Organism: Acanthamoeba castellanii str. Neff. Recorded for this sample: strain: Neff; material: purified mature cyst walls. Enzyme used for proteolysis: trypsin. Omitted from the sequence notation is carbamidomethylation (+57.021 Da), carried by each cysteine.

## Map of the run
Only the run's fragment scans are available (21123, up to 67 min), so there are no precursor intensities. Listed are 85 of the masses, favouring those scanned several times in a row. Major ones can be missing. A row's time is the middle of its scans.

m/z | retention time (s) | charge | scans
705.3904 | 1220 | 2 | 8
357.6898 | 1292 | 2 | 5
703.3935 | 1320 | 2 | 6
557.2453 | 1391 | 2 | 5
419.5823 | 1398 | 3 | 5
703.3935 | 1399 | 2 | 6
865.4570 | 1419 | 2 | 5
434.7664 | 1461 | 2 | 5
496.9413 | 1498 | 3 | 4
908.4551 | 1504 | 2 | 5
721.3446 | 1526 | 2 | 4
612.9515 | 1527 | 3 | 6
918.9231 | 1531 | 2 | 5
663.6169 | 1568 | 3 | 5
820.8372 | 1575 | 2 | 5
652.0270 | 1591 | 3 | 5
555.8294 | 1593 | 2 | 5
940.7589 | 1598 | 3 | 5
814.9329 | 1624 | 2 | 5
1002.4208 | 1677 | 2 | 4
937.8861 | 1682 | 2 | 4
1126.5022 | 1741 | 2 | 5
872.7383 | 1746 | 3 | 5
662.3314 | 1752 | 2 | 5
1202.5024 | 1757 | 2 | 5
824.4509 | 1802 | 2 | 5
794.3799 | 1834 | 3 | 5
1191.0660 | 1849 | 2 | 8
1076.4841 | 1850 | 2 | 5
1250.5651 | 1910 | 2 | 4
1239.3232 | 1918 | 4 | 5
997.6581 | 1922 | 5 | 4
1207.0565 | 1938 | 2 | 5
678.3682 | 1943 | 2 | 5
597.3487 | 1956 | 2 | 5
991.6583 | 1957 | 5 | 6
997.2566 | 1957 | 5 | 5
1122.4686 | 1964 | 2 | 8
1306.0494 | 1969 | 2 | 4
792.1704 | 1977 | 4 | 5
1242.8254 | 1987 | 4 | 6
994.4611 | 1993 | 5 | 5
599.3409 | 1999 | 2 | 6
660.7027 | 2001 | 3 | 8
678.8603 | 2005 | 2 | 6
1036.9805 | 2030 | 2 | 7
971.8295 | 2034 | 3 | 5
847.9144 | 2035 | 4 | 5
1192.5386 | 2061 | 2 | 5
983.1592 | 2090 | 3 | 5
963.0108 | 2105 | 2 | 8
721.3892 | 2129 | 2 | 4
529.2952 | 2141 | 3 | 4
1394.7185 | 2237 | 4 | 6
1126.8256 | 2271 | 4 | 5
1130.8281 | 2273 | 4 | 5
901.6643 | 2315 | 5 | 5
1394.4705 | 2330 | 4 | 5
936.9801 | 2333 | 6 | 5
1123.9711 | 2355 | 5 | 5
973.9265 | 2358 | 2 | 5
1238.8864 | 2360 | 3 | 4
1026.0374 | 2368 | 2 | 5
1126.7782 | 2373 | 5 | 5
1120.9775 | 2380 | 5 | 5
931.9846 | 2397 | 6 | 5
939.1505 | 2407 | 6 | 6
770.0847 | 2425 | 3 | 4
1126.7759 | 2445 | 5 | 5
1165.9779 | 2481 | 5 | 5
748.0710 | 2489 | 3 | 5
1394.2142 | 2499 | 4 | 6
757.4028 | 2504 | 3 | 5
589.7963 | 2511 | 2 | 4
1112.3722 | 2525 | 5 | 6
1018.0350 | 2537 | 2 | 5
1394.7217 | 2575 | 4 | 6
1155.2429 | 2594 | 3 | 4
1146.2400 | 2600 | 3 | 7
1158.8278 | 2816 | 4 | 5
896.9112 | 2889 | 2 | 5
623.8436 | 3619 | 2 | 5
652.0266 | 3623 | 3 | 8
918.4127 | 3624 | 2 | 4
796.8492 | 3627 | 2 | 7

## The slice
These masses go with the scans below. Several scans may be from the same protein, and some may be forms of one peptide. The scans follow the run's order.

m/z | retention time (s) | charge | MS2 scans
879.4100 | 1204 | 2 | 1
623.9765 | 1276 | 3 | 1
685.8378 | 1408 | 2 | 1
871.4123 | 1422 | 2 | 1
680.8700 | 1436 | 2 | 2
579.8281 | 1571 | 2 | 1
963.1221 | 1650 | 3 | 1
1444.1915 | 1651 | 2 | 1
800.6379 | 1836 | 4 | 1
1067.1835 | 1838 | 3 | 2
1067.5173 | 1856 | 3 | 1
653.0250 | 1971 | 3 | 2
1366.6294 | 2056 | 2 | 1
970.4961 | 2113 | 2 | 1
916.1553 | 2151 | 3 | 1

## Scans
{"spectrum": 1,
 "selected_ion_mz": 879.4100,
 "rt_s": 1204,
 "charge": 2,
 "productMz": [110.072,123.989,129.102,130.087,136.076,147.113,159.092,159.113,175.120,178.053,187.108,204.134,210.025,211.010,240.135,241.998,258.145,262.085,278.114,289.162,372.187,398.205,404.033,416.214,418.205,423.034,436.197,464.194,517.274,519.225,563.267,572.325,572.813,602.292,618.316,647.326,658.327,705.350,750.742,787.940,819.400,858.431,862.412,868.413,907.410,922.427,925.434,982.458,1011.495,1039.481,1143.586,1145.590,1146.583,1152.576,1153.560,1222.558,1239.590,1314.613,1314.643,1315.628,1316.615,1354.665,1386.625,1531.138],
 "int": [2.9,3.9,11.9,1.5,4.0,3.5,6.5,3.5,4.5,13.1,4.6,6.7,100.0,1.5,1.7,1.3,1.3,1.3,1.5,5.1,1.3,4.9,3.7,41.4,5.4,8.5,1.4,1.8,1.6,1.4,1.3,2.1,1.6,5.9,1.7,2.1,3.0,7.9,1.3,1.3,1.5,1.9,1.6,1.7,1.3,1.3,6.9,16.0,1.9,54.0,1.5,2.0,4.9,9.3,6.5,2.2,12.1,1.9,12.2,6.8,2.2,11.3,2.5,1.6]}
Ranked matches: unknown

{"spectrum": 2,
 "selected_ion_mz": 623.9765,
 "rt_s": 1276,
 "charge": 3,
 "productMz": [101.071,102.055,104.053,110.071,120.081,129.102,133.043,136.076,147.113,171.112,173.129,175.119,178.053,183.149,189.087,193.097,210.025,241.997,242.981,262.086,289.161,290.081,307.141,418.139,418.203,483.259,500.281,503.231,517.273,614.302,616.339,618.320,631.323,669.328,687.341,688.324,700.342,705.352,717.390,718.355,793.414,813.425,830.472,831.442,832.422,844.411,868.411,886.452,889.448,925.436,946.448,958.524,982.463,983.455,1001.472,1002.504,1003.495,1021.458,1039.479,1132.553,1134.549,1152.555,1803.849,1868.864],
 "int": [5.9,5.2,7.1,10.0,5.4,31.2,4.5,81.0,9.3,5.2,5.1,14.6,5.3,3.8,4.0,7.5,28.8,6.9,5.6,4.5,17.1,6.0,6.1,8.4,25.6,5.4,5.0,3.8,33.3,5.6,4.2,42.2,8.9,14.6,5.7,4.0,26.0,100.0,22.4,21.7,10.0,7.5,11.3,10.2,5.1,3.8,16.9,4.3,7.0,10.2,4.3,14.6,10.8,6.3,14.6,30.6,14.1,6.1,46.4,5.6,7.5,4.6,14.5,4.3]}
Ranked matches: none found

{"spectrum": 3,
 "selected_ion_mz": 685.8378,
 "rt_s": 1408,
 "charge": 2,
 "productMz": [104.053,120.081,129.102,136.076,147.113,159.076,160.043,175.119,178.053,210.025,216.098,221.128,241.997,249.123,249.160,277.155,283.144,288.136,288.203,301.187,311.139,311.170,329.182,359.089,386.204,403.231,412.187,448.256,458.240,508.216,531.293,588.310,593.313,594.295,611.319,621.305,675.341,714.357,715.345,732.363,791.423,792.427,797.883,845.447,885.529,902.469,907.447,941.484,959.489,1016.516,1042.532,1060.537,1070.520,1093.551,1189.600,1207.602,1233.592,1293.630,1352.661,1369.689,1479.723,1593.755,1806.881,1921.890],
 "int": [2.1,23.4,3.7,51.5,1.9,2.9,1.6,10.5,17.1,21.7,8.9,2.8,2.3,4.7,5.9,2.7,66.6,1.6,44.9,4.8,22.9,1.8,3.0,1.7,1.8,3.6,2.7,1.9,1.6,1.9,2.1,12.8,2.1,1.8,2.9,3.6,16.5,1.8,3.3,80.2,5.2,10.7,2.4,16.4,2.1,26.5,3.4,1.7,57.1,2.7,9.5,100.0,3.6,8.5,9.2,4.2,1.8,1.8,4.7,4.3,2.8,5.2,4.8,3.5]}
Ranked matches:
  YFTGGLGSGQDIR (0.99)
Ion assignments: immonium F at 120.081, immonium Y at 136.076, internal TG at 159.076, y1+ at 175.119, internal TGG at 216.098, internal FT-CO at 221.128, internal FT at 249.123, a2+ at 283.144, y2+ at 288.203, b2+ at 311.139, internal TGGL at 329.182, y3-NH3+ at 386.204, y3+ at 403.231, b3+ at 412.187, b5-H2O+ at 508.216, y4+ at 531.293, y5+ at 588.310, b6-H2O+ at 621.305, y6+ at 675.341, y7-H2O+ at 714.357, y7+ at 732.363, y8+ at 845.447, y9+ at 902.469, y10-H2O+ at 941.484, y10+ at 959.489, y11-H2O+ at 1042.532, y11+ at 1060.537, y12-H2O+ at 1189.600, y12+ at 1207.602

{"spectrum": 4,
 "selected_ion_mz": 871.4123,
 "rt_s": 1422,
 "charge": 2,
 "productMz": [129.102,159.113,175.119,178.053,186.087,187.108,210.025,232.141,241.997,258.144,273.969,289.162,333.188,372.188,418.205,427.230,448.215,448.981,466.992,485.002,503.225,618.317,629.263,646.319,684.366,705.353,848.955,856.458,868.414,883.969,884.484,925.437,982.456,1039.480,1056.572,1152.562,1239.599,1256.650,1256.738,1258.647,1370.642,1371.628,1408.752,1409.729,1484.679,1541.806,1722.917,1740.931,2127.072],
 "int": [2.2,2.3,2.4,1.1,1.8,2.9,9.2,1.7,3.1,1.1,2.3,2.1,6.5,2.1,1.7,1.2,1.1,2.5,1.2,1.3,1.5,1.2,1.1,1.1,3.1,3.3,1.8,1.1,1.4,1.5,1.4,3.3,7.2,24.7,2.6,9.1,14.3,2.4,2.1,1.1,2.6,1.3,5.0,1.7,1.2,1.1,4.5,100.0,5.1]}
Ranked matches:
  SVANMSLGGGYSSVE(+14.02)NR (0.45)
Ion assignments: a2+ at 159.113, y1+ at 175.119, b2+ at 187.108, b3+ at 258.144, y2+ at 289.162, b4+ at 372.188, b5+ at 503.225, y5+ at 618.317, y6+ at 705.353, y7+ at 868.414, y8+ at 925.437, y9+ at 982.456, y10+ at 1039.480, y11+ at 1152.562, y12+ at 1239.599, y13+ at 1370.642, y14+ at 1484.679

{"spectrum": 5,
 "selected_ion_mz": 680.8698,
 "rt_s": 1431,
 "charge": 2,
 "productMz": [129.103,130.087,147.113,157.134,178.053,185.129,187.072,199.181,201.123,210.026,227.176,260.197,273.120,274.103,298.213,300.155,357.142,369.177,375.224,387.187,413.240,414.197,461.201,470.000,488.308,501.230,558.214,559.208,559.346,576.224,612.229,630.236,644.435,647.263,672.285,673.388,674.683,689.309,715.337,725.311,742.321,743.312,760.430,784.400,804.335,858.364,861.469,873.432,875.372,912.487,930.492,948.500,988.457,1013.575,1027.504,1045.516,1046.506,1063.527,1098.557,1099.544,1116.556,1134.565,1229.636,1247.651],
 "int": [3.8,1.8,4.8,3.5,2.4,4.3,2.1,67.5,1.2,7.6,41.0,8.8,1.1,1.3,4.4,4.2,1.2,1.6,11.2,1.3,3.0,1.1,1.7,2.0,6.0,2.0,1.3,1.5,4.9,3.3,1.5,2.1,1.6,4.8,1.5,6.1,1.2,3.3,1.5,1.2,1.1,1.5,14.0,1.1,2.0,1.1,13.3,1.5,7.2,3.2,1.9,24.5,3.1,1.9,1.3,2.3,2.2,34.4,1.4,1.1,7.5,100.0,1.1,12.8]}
Ranked matches:
  ILADSTSNAIDLK (0.99)
Ion assignments: y1-H2O+ at 129.103, y1-NH3+ at 130.087, y1+ at 147.113, internal LA-CO at 157.134, internal LA at 185.129, internal AD at 187.072, a2+ at 199.181, b2+ at 227.176, y2+ at 260.197, internal SNA at 273.120, internal ADS at 274.103, b3+ at 298.213, internal LAD at 300.155, y3+ at 375.224, internal LADS at 387.187, b4+ at 413.240, internal NAID at 414.197, y4+ at 488.308, y5+ at 559.346, y6+ at 673.388, y8+ at 861.469, b9+ at 873.432, y9-H2O+ at 930.492, y9+ at 948.500, y10-H2O+ at 1045.516, y10-NH3+ at 1046.506, y10+ at 1063.527, y11-H2O+ at 1116.556, y11+ at 1134.565, y12-H2O+ at 1229.636, y12+ at 1247.651

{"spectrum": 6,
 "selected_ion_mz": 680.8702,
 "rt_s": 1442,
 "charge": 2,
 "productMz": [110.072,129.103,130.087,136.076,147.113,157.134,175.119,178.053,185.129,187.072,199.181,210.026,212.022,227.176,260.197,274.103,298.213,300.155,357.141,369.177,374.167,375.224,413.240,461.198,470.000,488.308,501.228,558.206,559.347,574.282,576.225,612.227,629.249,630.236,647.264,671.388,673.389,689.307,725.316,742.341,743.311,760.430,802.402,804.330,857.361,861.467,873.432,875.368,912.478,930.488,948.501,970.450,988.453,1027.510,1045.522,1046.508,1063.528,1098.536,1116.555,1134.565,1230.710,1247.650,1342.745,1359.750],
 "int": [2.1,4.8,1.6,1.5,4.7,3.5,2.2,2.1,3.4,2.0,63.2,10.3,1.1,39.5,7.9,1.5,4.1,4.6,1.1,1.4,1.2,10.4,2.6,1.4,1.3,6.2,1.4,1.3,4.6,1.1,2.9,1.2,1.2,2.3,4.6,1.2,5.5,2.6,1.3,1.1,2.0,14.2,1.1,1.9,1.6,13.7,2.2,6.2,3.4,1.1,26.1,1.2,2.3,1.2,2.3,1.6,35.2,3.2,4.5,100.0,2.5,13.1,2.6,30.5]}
The same precursor as scan 5 and at about the same time. The peaks in common include that scan's y4+, y5+, y6+, y8+, y9+, y10+, y11+ and y12+.
Ranked matches:
  ILADSTSNAIDLK (0.99)
Ion assignments: y1-H2O+ at 129.103, y1-NH3+ at 130.087, y1+ at 147.113, internal LA-CO at 157.134, internal LA at 185.129, internal AD at 187.072, a2+ at 199.181, b2+ at 227.176, y2+ at 260.197, internal ADS at 274.103, b3+ at 298.213, internal LAD at 300.155, internal TSNA at 374.167, y3+ at 375.224, b4+ at 413.240, y4+ at 488.308, y5+ at 559.347, y6+ at 673.389, b8+ at 802.402, y8+ at 861.467, b9+ at 873.432, y9-H2O+ at 930.488, y9+ at 948.501, y10-H2O+ at 1045.522, y10-NH3+ at 1046.508, y10+ at 1063.528, y11-H2O+ at 1116.555, y11+ at 1134.565, y12+ at 1247.650

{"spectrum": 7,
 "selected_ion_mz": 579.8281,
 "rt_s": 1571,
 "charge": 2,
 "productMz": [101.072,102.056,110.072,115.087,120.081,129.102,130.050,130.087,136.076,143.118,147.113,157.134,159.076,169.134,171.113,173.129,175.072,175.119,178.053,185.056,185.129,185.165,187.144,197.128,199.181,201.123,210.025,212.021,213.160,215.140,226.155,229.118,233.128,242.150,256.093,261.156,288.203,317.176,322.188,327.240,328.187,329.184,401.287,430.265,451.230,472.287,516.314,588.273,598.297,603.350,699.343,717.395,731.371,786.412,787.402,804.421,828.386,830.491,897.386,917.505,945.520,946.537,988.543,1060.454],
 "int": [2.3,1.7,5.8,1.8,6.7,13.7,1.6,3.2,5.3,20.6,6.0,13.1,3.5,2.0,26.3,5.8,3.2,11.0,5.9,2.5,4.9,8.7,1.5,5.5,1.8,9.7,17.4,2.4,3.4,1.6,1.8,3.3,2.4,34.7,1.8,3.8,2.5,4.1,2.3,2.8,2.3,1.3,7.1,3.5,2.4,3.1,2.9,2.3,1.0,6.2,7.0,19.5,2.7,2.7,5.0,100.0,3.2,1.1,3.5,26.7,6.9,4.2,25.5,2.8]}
Ranked matches:
  GLAISNSDLIR (0.99)
Ion assignments: a2+ at 143.118, internal LA-CO at 157.134, b2+ at 171.113, internal IS-CO at 173.129, y1+ at 175.119, internal LA at 185.129, internal IS at 201.123, internal DL at 229.118, b3+ at 242.150, y2+ at 288.203, y3+ at 401.287, y4+ at 516.314, y5+ at 603.350, y6+ at 717.395, y7-H2O+ at 786.412, y7-NH3+ at 787.402, y7+ at 804.421, y8+ at 917.505, y9+ at 988.543

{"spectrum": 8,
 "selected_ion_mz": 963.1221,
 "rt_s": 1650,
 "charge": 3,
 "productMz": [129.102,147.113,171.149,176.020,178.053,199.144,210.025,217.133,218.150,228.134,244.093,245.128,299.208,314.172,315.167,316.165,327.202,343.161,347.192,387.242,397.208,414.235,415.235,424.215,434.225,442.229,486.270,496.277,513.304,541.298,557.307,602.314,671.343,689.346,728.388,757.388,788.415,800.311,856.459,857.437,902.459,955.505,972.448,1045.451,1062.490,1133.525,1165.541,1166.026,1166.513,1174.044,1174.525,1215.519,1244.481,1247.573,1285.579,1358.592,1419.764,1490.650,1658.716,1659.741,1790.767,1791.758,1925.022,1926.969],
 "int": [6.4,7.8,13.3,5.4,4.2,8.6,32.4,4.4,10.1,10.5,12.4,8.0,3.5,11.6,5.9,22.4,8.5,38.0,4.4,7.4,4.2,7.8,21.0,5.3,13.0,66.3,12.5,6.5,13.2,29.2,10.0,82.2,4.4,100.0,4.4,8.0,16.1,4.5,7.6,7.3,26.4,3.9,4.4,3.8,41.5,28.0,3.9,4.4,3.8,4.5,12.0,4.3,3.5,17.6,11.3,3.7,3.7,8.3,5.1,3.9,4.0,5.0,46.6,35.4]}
Ranked matches:
  VVDAGVPFAVAAGNEDQNACNVSPASEAK (0.99)
Ion assignments: y1-H2O+ at 129.102, y1+ at 147.113, a2+ at 171.149, b2+ at 199.144, internal PF-CO at 217.133, y2+ at 218.150, internal AGV at 228.134, internal NE at 244.093, internal PF at 245.128, b3+ at 314.172, internal PFA at 316.165, internal VDAG at 343.161, y3+ at 347.192, a5+ at 414.235, internal VPFA at 415.235, b5-H2O+ at 424.215, y4+ at 434.225, b5+ at 442.229, internal PFAVA at 486.270, a6+ at 513.304, b6+ at 541.298, internal PFAVAA at 557.307, y6+ at 602.314, y7-H2O+ at 671.343, y7+ at 689.346, y8+ at 788.415, b9+ at 856.459, y9+ at 902.459, y10+ at 1062.490, y11+ at 1133.525, y23++ at 1174.044, y12+ at 1247.573, y13-NH3+ at 1358.592, y14+ at 1490.650, y17+ at 1790.767, y17+ 13C at 1791.758

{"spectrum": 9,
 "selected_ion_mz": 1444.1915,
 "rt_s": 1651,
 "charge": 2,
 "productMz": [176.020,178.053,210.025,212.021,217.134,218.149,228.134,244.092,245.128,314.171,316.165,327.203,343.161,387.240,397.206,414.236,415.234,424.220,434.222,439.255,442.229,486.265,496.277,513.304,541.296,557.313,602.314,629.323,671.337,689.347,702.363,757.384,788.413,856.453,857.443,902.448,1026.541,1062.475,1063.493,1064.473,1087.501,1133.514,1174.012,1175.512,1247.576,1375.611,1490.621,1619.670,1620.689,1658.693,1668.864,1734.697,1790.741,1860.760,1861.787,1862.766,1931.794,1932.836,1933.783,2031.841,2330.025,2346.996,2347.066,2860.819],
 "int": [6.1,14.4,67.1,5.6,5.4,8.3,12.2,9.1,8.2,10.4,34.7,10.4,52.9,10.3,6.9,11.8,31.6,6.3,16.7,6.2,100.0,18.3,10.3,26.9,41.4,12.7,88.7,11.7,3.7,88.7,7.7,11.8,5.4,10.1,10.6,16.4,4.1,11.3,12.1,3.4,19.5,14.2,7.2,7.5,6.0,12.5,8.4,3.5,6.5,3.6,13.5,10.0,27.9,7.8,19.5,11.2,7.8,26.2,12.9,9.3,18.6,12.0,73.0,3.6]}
Same neutral mass as scan 8, at another charge and at about the same time. Shared peaks include scan 8's y6+, y7+, y8+, y9+, y10+, y11+, y12+ and y17+.
Ranked matches:
  VVDAGVPFAVAAGNEDQNACNVSPASEAK (0.90)
Ion assignments: internal PF-CO at 217.134, y2+ at 218.149, internal AGV at 228.134, internal NE at 244.092, internal PF at 245.128, b3+ at 314.171, internal PFA at 316.165, internal VDAG at 343.161, a5+ at 414.236, internal VPFA at 415.234, b5-H2O+ at 424.220, y4+ at 434.222, b5+ at 442.229, a6+ at 513.304, b6+ at 541.296, y6+ at 602.314, y7-H2O+ at 671.337, y7+ at 689.347, y8+ at 788.413, b9+ at 856.453, y9+ at 902.448, b11+ at 1026.541, y10+ at 1062.475, y11+ at 1133.514, y23++ at 1174.012, y12+ at 1247.576, y13+ at 1375.611, y15+ at 1619.670, y17+ at 1790.741, y18+ at 1861.787, y19+ at 1932.836, y23-NH3+ at 2330.025, y23+ at 2347.066

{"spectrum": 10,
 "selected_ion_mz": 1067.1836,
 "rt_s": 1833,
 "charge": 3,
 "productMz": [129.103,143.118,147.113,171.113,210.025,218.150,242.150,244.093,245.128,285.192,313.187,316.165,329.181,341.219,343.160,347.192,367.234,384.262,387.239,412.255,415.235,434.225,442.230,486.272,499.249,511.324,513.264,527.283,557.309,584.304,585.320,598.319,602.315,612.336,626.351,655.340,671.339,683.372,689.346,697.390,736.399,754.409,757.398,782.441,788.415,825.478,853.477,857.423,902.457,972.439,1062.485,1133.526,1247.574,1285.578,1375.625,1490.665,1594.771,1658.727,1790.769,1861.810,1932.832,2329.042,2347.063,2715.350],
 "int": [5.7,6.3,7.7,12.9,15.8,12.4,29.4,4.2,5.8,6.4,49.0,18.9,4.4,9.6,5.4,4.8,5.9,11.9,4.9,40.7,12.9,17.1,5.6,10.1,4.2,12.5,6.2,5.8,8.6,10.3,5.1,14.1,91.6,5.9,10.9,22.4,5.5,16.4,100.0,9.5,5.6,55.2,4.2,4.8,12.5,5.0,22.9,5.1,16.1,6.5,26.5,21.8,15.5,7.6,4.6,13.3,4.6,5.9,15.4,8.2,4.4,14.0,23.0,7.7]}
Relative to scan 9, the neutral mass is about 312.16 Da heavier. The peaks in common include that scan's y10+, y11+, y12+, y13+, y17+, y18+, y19+ and y23+. Shifted by that mass: scan 9's b6+ to 853.477 (b10+ here).
Ranked matches:
  AVAAVVDAGVPFAVAAGNEDQNACNVSPASEAK (0.99)
Ion assignments: y1-H2O+ at 129.103, a2+ at 143.118, y1+ at 147.113, b2+ at 171.113, y2+ at 218.150, b3+ at 242.150, internal NE at 244.093, internal PF at 245.128, a4+ at 285.192, b4+ at 313.187, internal PFA at 316.165, y3-H2O+ at 329.181, internal VAAV at 341.219, internal VDAG at 343.160, y3+ at 347.192, a5+ at 384.262, b5+ at 412.255, internal VPFA at 415.235, y4+ at 434.225, internal PFAVA at 486.272, b6+ at 511.324, internal PFAVAA at 557.309, y6-H2O+ at 584.304, y6+ at 602.315, b7+ at 626.351, y7-H2O+ at 671.339, y7+ at 689.346, b8+ at 697.390, b9-H2O+ at 736.399, b9+ at 754.409, y8+ at 788.415, a10+ at 825.478, b10+ at 853.477, y9+ at 902.457, y10+ at 1062.485, y11+ at 1133.526, y12+ at 1247.574, y13+ at 1375.625, y14+ at 1490.665, y17+ at 1790.769, y18+ at 1861.810, y19+ at 1932.832, y23-H2O+ at 2329.042, y23+ at 2347.063

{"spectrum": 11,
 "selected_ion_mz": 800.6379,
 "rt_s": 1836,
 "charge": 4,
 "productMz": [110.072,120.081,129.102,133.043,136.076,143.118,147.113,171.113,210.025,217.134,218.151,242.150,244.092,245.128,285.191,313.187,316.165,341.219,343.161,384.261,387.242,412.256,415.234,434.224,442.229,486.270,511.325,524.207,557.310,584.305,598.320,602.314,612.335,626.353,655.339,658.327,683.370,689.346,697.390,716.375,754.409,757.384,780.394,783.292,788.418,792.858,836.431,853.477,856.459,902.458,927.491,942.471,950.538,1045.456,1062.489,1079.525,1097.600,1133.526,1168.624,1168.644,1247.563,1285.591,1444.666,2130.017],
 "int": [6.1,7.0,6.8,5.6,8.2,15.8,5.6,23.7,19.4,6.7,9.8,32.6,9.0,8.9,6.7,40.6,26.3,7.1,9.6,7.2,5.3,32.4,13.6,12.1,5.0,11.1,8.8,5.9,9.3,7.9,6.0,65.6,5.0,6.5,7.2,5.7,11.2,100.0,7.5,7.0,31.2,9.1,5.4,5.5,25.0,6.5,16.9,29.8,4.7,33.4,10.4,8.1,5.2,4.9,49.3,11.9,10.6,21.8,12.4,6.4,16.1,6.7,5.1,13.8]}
Same neutral mass as scan 10, at another charge and at about the same time. The peaks in common include that scan's y4+, y6+, y7+, y8+, y9+, y10+, y11+ and y12+.
Ranked matches:
  AVAAVVDAGVPFAVAAGNEDQNACNVSPASEAK (0.99)
Ion assignments: immonium F at 120.081, y1-H2O+ at 129.102, immonium C(cam) at 133.043, a2+ at 143.118, y1+ at 147.113, b2+ at 171.113, internal PF-CO at 217.134, y2+ at 218.151, b3+ at 242.150, internal NE at 244.092, internal PF at 245.128, a4+ at 285.191, b4+ at 313.187, internal PFA at 316.165, internal VAAV at 341.219, internal VDAG at 343.161, a5+ at 384.261, b5+ at 412.256, internal VPFA at 415.234, y4+ at 434.224, internal PFAVA at 486.270, b6+ at 511.325, internal PFAVAA at 557.310, y6-H2O+ at 584.305, y6+ at 602.314, b7+ at 626.353, y7+ at 689.346, b8+ at 697.390, b9+ at 754.409, y8+ at 788.418, b10+ at 853.477, y9+ at 902.458, b11+ at 950.538, y10-NH3+ at 1045.456, y10+ at 1062.489, b12+ at 1097.600, y11+ at 1133.526, b13+ at 1168.644, y12+ at 1247.563

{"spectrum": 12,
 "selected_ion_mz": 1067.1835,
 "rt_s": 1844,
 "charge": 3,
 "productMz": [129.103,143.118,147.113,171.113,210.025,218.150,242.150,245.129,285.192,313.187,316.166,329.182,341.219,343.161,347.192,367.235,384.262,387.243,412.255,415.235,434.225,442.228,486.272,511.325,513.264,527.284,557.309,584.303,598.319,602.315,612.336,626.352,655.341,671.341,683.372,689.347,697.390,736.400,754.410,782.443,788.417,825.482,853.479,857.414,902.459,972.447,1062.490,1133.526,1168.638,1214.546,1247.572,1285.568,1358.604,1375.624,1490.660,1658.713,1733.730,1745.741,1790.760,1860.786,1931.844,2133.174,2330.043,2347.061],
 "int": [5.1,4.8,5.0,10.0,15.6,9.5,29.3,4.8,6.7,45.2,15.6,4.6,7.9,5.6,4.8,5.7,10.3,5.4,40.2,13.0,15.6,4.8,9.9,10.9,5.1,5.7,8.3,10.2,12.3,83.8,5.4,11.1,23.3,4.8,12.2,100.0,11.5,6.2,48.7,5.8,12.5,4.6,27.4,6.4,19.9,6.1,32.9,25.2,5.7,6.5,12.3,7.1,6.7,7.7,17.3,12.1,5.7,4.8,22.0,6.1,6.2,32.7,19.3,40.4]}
The same precursor as scan 10 and at about the same time. The peaks in common include that scan's y9+, y10+, y11+, y12+, y13+, y14+, y17+ and y23+.
Ranked matches:
  AVAAVVDAGVPFAVAAGNEDQNACNVSPASEAK (0.99)
Ion assignments: y1-H2O+ at 129.103, a2+ at 143.118, y1+ at 147.113, b2+ at 171.113, y2+ at 218.150, b3+ at 242.150, internal PF at 245.129, a4+ at 285.192, b4+ at 313.187, internal PFA at 316.166, y3-H2O+ at 329.182, internal VAAV at 341.219, internal VDAG at 343.161, y3+ at 347.192, a5+ at 384.262, b5+ at 412.255, internal VPFA at 415.235, y4+ at 434.225, internal PFAVA at 486.272, b6+ at 511.325, internal PFAVAA at 557.309, y6-H2O+ at 584.303, y6+ at 602.315, b7+ at 626.352, y7-H2O+ at 671.341, y7+ at 689.347, b8+ at 697.390, b9-H2O+ at 736.400, b9+ at 754.410, y8+ at 788.417, a10+ at 825.482, b10+ at 853.479, y9+ at 902.459, y10+ at 1062.490, y11+ at 1133.526, b13+ at 1168.638, y12+ at 1247.572, y13-NH3+ at 1358.604, y13+ at 1375.624, y14+ at 1490.660, y16+ at 1733.730, y17+ at 1790.760, y23-NH3+ at 2330.043, y23+ at 2347.061

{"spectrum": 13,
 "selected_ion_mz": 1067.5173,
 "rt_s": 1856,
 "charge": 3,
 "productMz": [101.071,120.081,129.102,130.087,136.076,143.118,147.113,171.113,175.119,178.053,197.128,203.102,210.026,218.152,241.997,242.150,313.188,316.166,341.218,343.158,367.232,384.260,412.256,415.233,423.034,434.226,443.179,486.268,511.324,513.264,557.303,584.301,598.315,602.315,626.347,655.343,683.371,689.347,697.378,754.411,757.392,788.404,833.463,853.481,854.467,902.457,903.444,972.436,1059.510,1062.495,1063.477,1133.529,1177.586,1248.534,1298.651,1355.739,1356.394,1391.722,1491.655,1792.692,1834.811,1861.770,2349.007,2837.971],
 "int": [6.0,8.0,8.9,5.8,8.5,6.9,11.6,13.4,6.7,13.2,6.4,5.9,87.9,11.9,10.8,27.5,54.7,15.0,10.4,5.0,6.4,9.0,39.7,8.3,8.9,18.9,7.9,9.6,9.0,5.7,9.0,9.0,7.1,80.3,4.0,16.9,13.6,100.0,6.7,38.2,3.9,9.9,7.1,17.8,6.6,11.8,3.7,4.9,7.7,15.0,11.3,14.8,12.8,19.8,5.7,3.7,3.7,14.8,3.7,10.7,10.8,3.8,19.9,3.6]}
Ranked matches:
  AVAAVVDAGVPFAVAAGNEDQN(+0.98)ACNVSPASEAK (0.45)
  AVAAVVDAGVPFAVAAGNEDQNACNVSPASEAK as its M+1 isotope (0.45)
Either deamidation, or the instrument picked a heavier isotope.
Ion assignments for the leading candidate: immonium Q at 101.071, immonium F at 120.081, y1-H2O+ at 129.102, y1-NH3+ at 130.087, a2+ at 143.118, y1+ at 147.113, b2+ at 171.113, internal VP at 197.128, y2+ at 218.152, b3+ at 242.150, b4+ at 313.188, internal PFA at 316.166, internal VAAV at 341.218, a5+ at 384.260, b5+ at 412.256, internal VPFA at 415.233, y4+ at 434.226, internal PFAVA at 486.268, b6+ at 511.324, y6-H2O+ at 584.301, y6+ at 602.315, b7+ at 626.347, y7+ at 689.347, b9+ at 754.411, b10+ at 853.481, y9+ at 902.457, y10+ at 1062.495, y11+ at 1133.529, y14+ at 1491.655

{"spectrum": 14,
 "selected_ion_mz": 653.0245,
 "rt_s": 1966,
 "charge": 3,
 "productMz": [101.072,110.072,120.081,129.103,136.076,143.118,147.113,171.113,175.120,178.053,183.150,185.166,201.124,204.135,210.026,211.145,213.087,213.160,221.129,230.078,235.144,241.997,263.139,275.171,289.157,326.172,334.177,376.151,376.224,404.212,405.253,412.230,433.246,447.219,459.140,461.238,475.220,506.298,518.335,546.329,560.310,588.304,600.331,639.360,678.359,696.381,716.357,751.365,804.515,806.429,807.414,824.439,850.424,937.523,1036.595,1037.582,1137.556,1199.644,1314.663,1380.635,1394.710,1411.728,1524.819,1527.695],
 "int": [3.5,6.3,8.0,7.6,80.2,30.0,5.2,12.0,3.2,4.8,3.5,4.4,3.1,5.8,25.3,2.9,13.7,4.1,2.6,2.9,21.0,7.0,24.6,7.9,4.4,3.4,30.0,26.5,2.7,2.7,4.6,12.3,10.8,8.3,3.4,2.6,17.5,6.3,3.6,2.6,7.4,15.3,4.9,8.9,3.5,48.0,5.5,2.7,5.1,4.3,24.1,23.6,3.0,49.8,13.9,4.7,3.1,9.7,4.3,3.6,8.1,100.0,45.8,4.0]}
Ranked matches:
  GLYVLPDYVLQGGGIHAGK (0.99)
Ion assignments: immonium Q at 101.072, immonium H at 110.072, y1-H2O+ at 129.103, immonium Y at 136.076, a2+ at 143.118, y1+ at 147.113, b2+ at 171.113, internal LP-CO at 183.150, internal VL-CO at 185.166, y2+ at 204.135, internal LP at 211.145, internal PD at 213.087, internal VL at 213.160, internal YV-CO at 235.144, internal YV at 263.139, y3+ at 275.171, internal LPD at 326.172, b3+ at 334.177, internal PDY at 376.151, internal LYV at 376.224, y9-NH3++ at 404.212, a4+ at 405.253, y4+ at 412.230, b4+ at 433.246, internal PDYV at 475.220, a5+ at 518.335, b5+ at 546.329, internal PDYVL at 588.304, y12++ at 600.331, y7+ at 639.360, y8+ at 696.381, internal PDYVLQ at 716.357, y9-NH3+ at 807.414, y9+ at 824.439, y10+ at 937.523, y11+ at 1036.595, y12+ at 1199.644, y14-NH3+ at 1394.710, y14+ at 1411.728, y15+ at 1524.819

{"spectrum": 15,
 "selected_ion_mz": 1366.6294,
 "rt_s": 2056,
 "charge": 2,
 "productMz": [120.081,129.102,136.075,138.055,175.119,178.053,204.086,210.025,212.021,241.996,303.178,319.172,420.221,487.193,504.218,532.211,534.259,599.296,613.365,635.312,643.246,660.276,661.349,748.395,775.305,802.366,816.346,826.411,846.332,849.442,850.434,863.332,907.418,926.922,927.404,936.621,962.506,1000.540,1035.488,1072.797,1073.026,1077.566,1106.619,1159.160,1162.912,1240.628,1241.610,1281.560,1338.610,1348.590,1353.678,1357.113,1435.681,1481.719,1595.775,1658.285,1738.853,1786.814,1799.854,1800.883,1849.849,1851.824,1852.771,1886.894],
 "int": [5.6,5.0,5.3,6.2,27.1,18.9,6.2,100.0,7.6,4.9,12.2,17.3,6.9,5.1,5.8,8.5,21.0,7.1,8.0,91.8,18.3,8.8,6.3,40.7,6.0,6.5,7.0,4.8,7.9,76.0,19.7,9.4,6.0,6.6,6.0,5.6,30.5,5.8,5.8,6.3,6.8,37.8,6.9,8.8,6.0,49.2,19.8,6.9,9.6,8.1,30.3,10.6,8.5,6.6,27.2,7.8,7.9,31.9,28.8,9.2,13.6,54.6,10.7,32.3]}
Ranked matches:
  SGSNWQDASGFNQLYDITITNTGSR (0.99)
Ion assignments: immonium F at 120.081, immonium Y at 136.075, y1+ at 175.119, y3+ at 319.172, y4+ at 420.221, a5+ at 504.218, b5+ at 532.211, y5+ at 534.259, y6+ at 635.312, b6-NH3+ at 643.246, b6+ at 660.276, y7+ at 748.395, b7+ at 775.305, b8+ at 846.332, y8+ at 849.442, y10+ at 1077.566, y11+ at 1240.628, y12+ at 1353.678, y14+ at 1595.775, y17+ at 1886.894

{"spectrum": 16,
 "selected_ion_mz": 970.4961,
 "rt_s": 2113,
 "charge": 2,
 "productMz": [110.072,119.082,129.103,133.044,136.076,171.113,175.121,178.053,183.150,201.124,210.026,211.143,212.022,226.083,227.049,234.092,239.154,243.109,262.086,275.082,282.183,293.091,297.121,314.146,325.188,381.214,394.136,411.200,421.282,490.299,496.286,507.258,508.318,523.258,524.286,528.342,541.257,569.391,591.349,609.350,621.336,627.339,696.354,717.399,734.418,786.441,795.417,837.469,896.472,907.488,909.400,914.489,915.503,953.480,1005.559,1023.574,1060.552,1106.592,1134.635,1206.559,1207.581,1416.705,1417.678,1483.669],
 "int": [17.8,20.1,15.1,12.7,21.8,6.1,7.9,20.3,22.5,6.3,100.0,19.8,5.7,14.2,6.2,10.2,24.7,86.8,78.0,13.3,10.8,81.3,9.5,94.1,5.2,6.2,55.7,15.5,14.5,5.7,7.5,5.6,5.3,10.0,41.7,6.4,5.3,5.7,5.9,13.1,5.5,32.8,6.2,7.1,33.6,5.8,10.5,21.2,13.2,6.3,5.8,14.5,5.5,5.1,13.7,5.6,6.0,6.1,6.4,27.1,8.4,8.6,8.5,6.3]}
Ranked matches:
  NQAPIPLPTVTLDSVTCN (0.99)
Ion assignments: immonium C(cam) at 133.044, internal PI-CO at 183.150, internal TV at 201.124, internal PI at 211.143, b2-NH3+ at 226.083, internal TC-CO at 234.092, b2+ at 243.109, internal TC at 262.086, y2-H2O+ at 275.082, internal API at 282.183, y2+ at 293.091, b3-NH3+ at 297.121, b3+ at 314.146, y3+ at 394.136, b4+ at 411.200, internal PIPL at 421.282, a5+ at 496.286, b5-NH3+ at 507.258, b5+ at 524.286, b6+ at 621.336, internal PTVTLD at 627.339, b7-NH3+ at 717.399, b7+ at 734.418, y8+ at 909.400, y11+ at 1206.559, y13+ at 1416.705

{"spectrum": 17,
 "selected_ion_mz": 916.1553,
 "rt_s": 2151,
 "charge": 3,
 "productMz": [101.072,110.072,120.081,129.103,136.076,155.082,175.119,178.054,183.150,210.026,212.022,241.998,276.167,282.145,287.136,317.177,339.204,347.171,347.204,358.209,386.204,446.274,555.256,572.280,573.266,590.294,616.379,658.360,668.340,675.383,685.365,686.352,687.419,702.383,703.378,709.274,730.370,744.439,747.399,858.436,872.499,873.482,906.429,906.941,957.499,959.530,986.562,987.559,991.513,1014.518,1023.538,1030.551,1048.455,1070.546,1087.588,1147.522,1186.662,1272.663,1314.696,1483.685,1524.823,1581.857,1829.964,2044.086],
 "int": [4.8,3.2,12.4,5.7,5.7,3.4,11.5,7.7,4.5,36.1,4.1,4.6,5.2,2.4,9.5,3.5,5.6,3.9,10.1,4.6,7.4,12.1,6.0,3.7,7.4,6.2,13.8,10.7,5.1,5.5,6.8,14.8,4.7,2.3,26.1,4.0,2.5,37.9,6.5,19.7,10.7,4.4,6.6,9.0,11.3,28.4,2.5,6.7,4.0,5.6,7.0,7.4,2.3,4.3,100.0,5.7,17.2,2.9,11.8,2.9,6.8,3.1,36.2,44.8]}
Ranked matches:
  TANVFGIPTTYGPLQVGASQGAGIVATR (0.99)
Ion assignments: immonium Q at 101.072, immonium F at 120.081, immonium Y at 136.076, b2-H2O+ at 155.082, y1+ at 175.119, y2+ at 276.167, b3+ at 287.136, internal PLQ at 339.204, y3+ at 347.204, a4+ at 358.209, b4+ at 386.204, y4+ at 446.274, b6-H2O+ at 572.280, b6-NH3+ at 573.266, b6+ at 590.294, y6+ at 616.379, a7+ at 675.383, b7-H2O+ at 685.365, b7-NH3+ at 686.352, y7+ at 687.419, b7+ at 703.378, y8+ at 744.439, y9+ at 872.499, y10+ at 959.530, y12+ at 1087.588, y13+ at 1186.662, y17+ at 1581.857, y21+ at 2044.086

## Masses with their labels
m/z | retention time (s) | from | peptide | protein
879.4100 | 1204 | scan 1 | unknown | -
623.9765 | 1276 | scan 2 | unknown | -
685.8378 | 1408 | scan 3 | YFTGGLGSGQDIR | Peptidase S8 and S53 subtilisin kexin sedolisin, putative (L8GSQ9)
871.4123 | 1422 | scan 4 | SVANMSLGGGYSSVE(+14.02)NR (only a guess) | Peptidase S8 and S53 subtilisin kexin sedolisin, putative (L8GSQ9), if the peptide is right
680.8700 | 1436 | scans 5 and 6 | ILADSTSNAIDLK | Peptidase S8 and S53 subtilisin kexin sedolisin, putative (L8GSQ9)
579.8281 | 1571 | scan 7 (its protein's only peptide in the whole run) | GLAISNSDLIR | Ubiquitin carboxyl-terminal hydrolase (L8GKM0) (rests on one peptide)
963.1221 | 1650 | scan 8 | VVDAGVPFAVAAGNEDQNACNVSPASEAK | Peptidase S8 and S53 subtilisin kexin sedolisin, putative (L8GSQ9)
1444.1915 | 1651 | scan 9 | VVDAGVPFAVAAGNEDQNACNVSPASEAK | Peptidase S8 and S53 subtilisin kexin sedolisin, putative (L8GSQ9)
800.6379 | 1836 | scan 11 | AVAAVVDAGVPFAVAAGNEDQNACNVSPASEAK | Peptidase S8 and S53 subtilisin kexin sedolisin, putative (L8GSQ9)
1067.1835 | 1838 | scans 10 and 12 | AVAAVVDAGVPFAVAAGNEDQNACNVSPASEAK | Peptidase S8 and S53 subtilisin kexin sedolisin, putative (L8GSQ9)
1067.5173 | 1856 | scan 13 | AVAAVVDAGVPFAVAAGNEDQN(+0.98)ACNVSPASEAK (uncertain) | Peptidase S8 and S53 subtilisin kexin sedolisin, putative (L8GSQ9)
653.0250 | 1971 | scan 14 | GLYVLPDYVLQGGGIHAGK | Carbohydrate binding domain CBM49 domain containing protein (L8HAP9)
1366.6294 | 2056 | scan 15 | SGSNWQDASGFNQLYDITITNTGSR | Carbohydrate binding domain CBM49 domain containing protein (L8HAP9)
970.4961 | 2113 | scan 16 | NQAPIPLPTVTLDSVTCN | Carbohydrate binding domain CBM49 domain containing protein (L8HAP9)
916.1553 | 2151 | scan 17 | TANVFGIPTTYGPLQVGASQGAGIVATR | Carbohydrate binding domain CBM49 domain containing protein (L8HAP9)

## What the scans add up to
- Scans 3, 5, 6, 8, 9, 10, 11, 12 and 13: 4 peptides of Peptidase S8 and S53 subtilisin kexin sedolisin, putative (ACA1_223330, L8GSQ9). These scans cover residues 274-306, 314-326 and 392-404 of its 423 residues. Scan 4 may belong here too.
- Scans 14, 15, 16 and 17: 4 peptides of Carbohydrate binding domain CBM49 domain containing protein (ACA1_252830, L8HAP9). These scans cover residues 79-97, 327-351 and 378-423 of its 423 residues.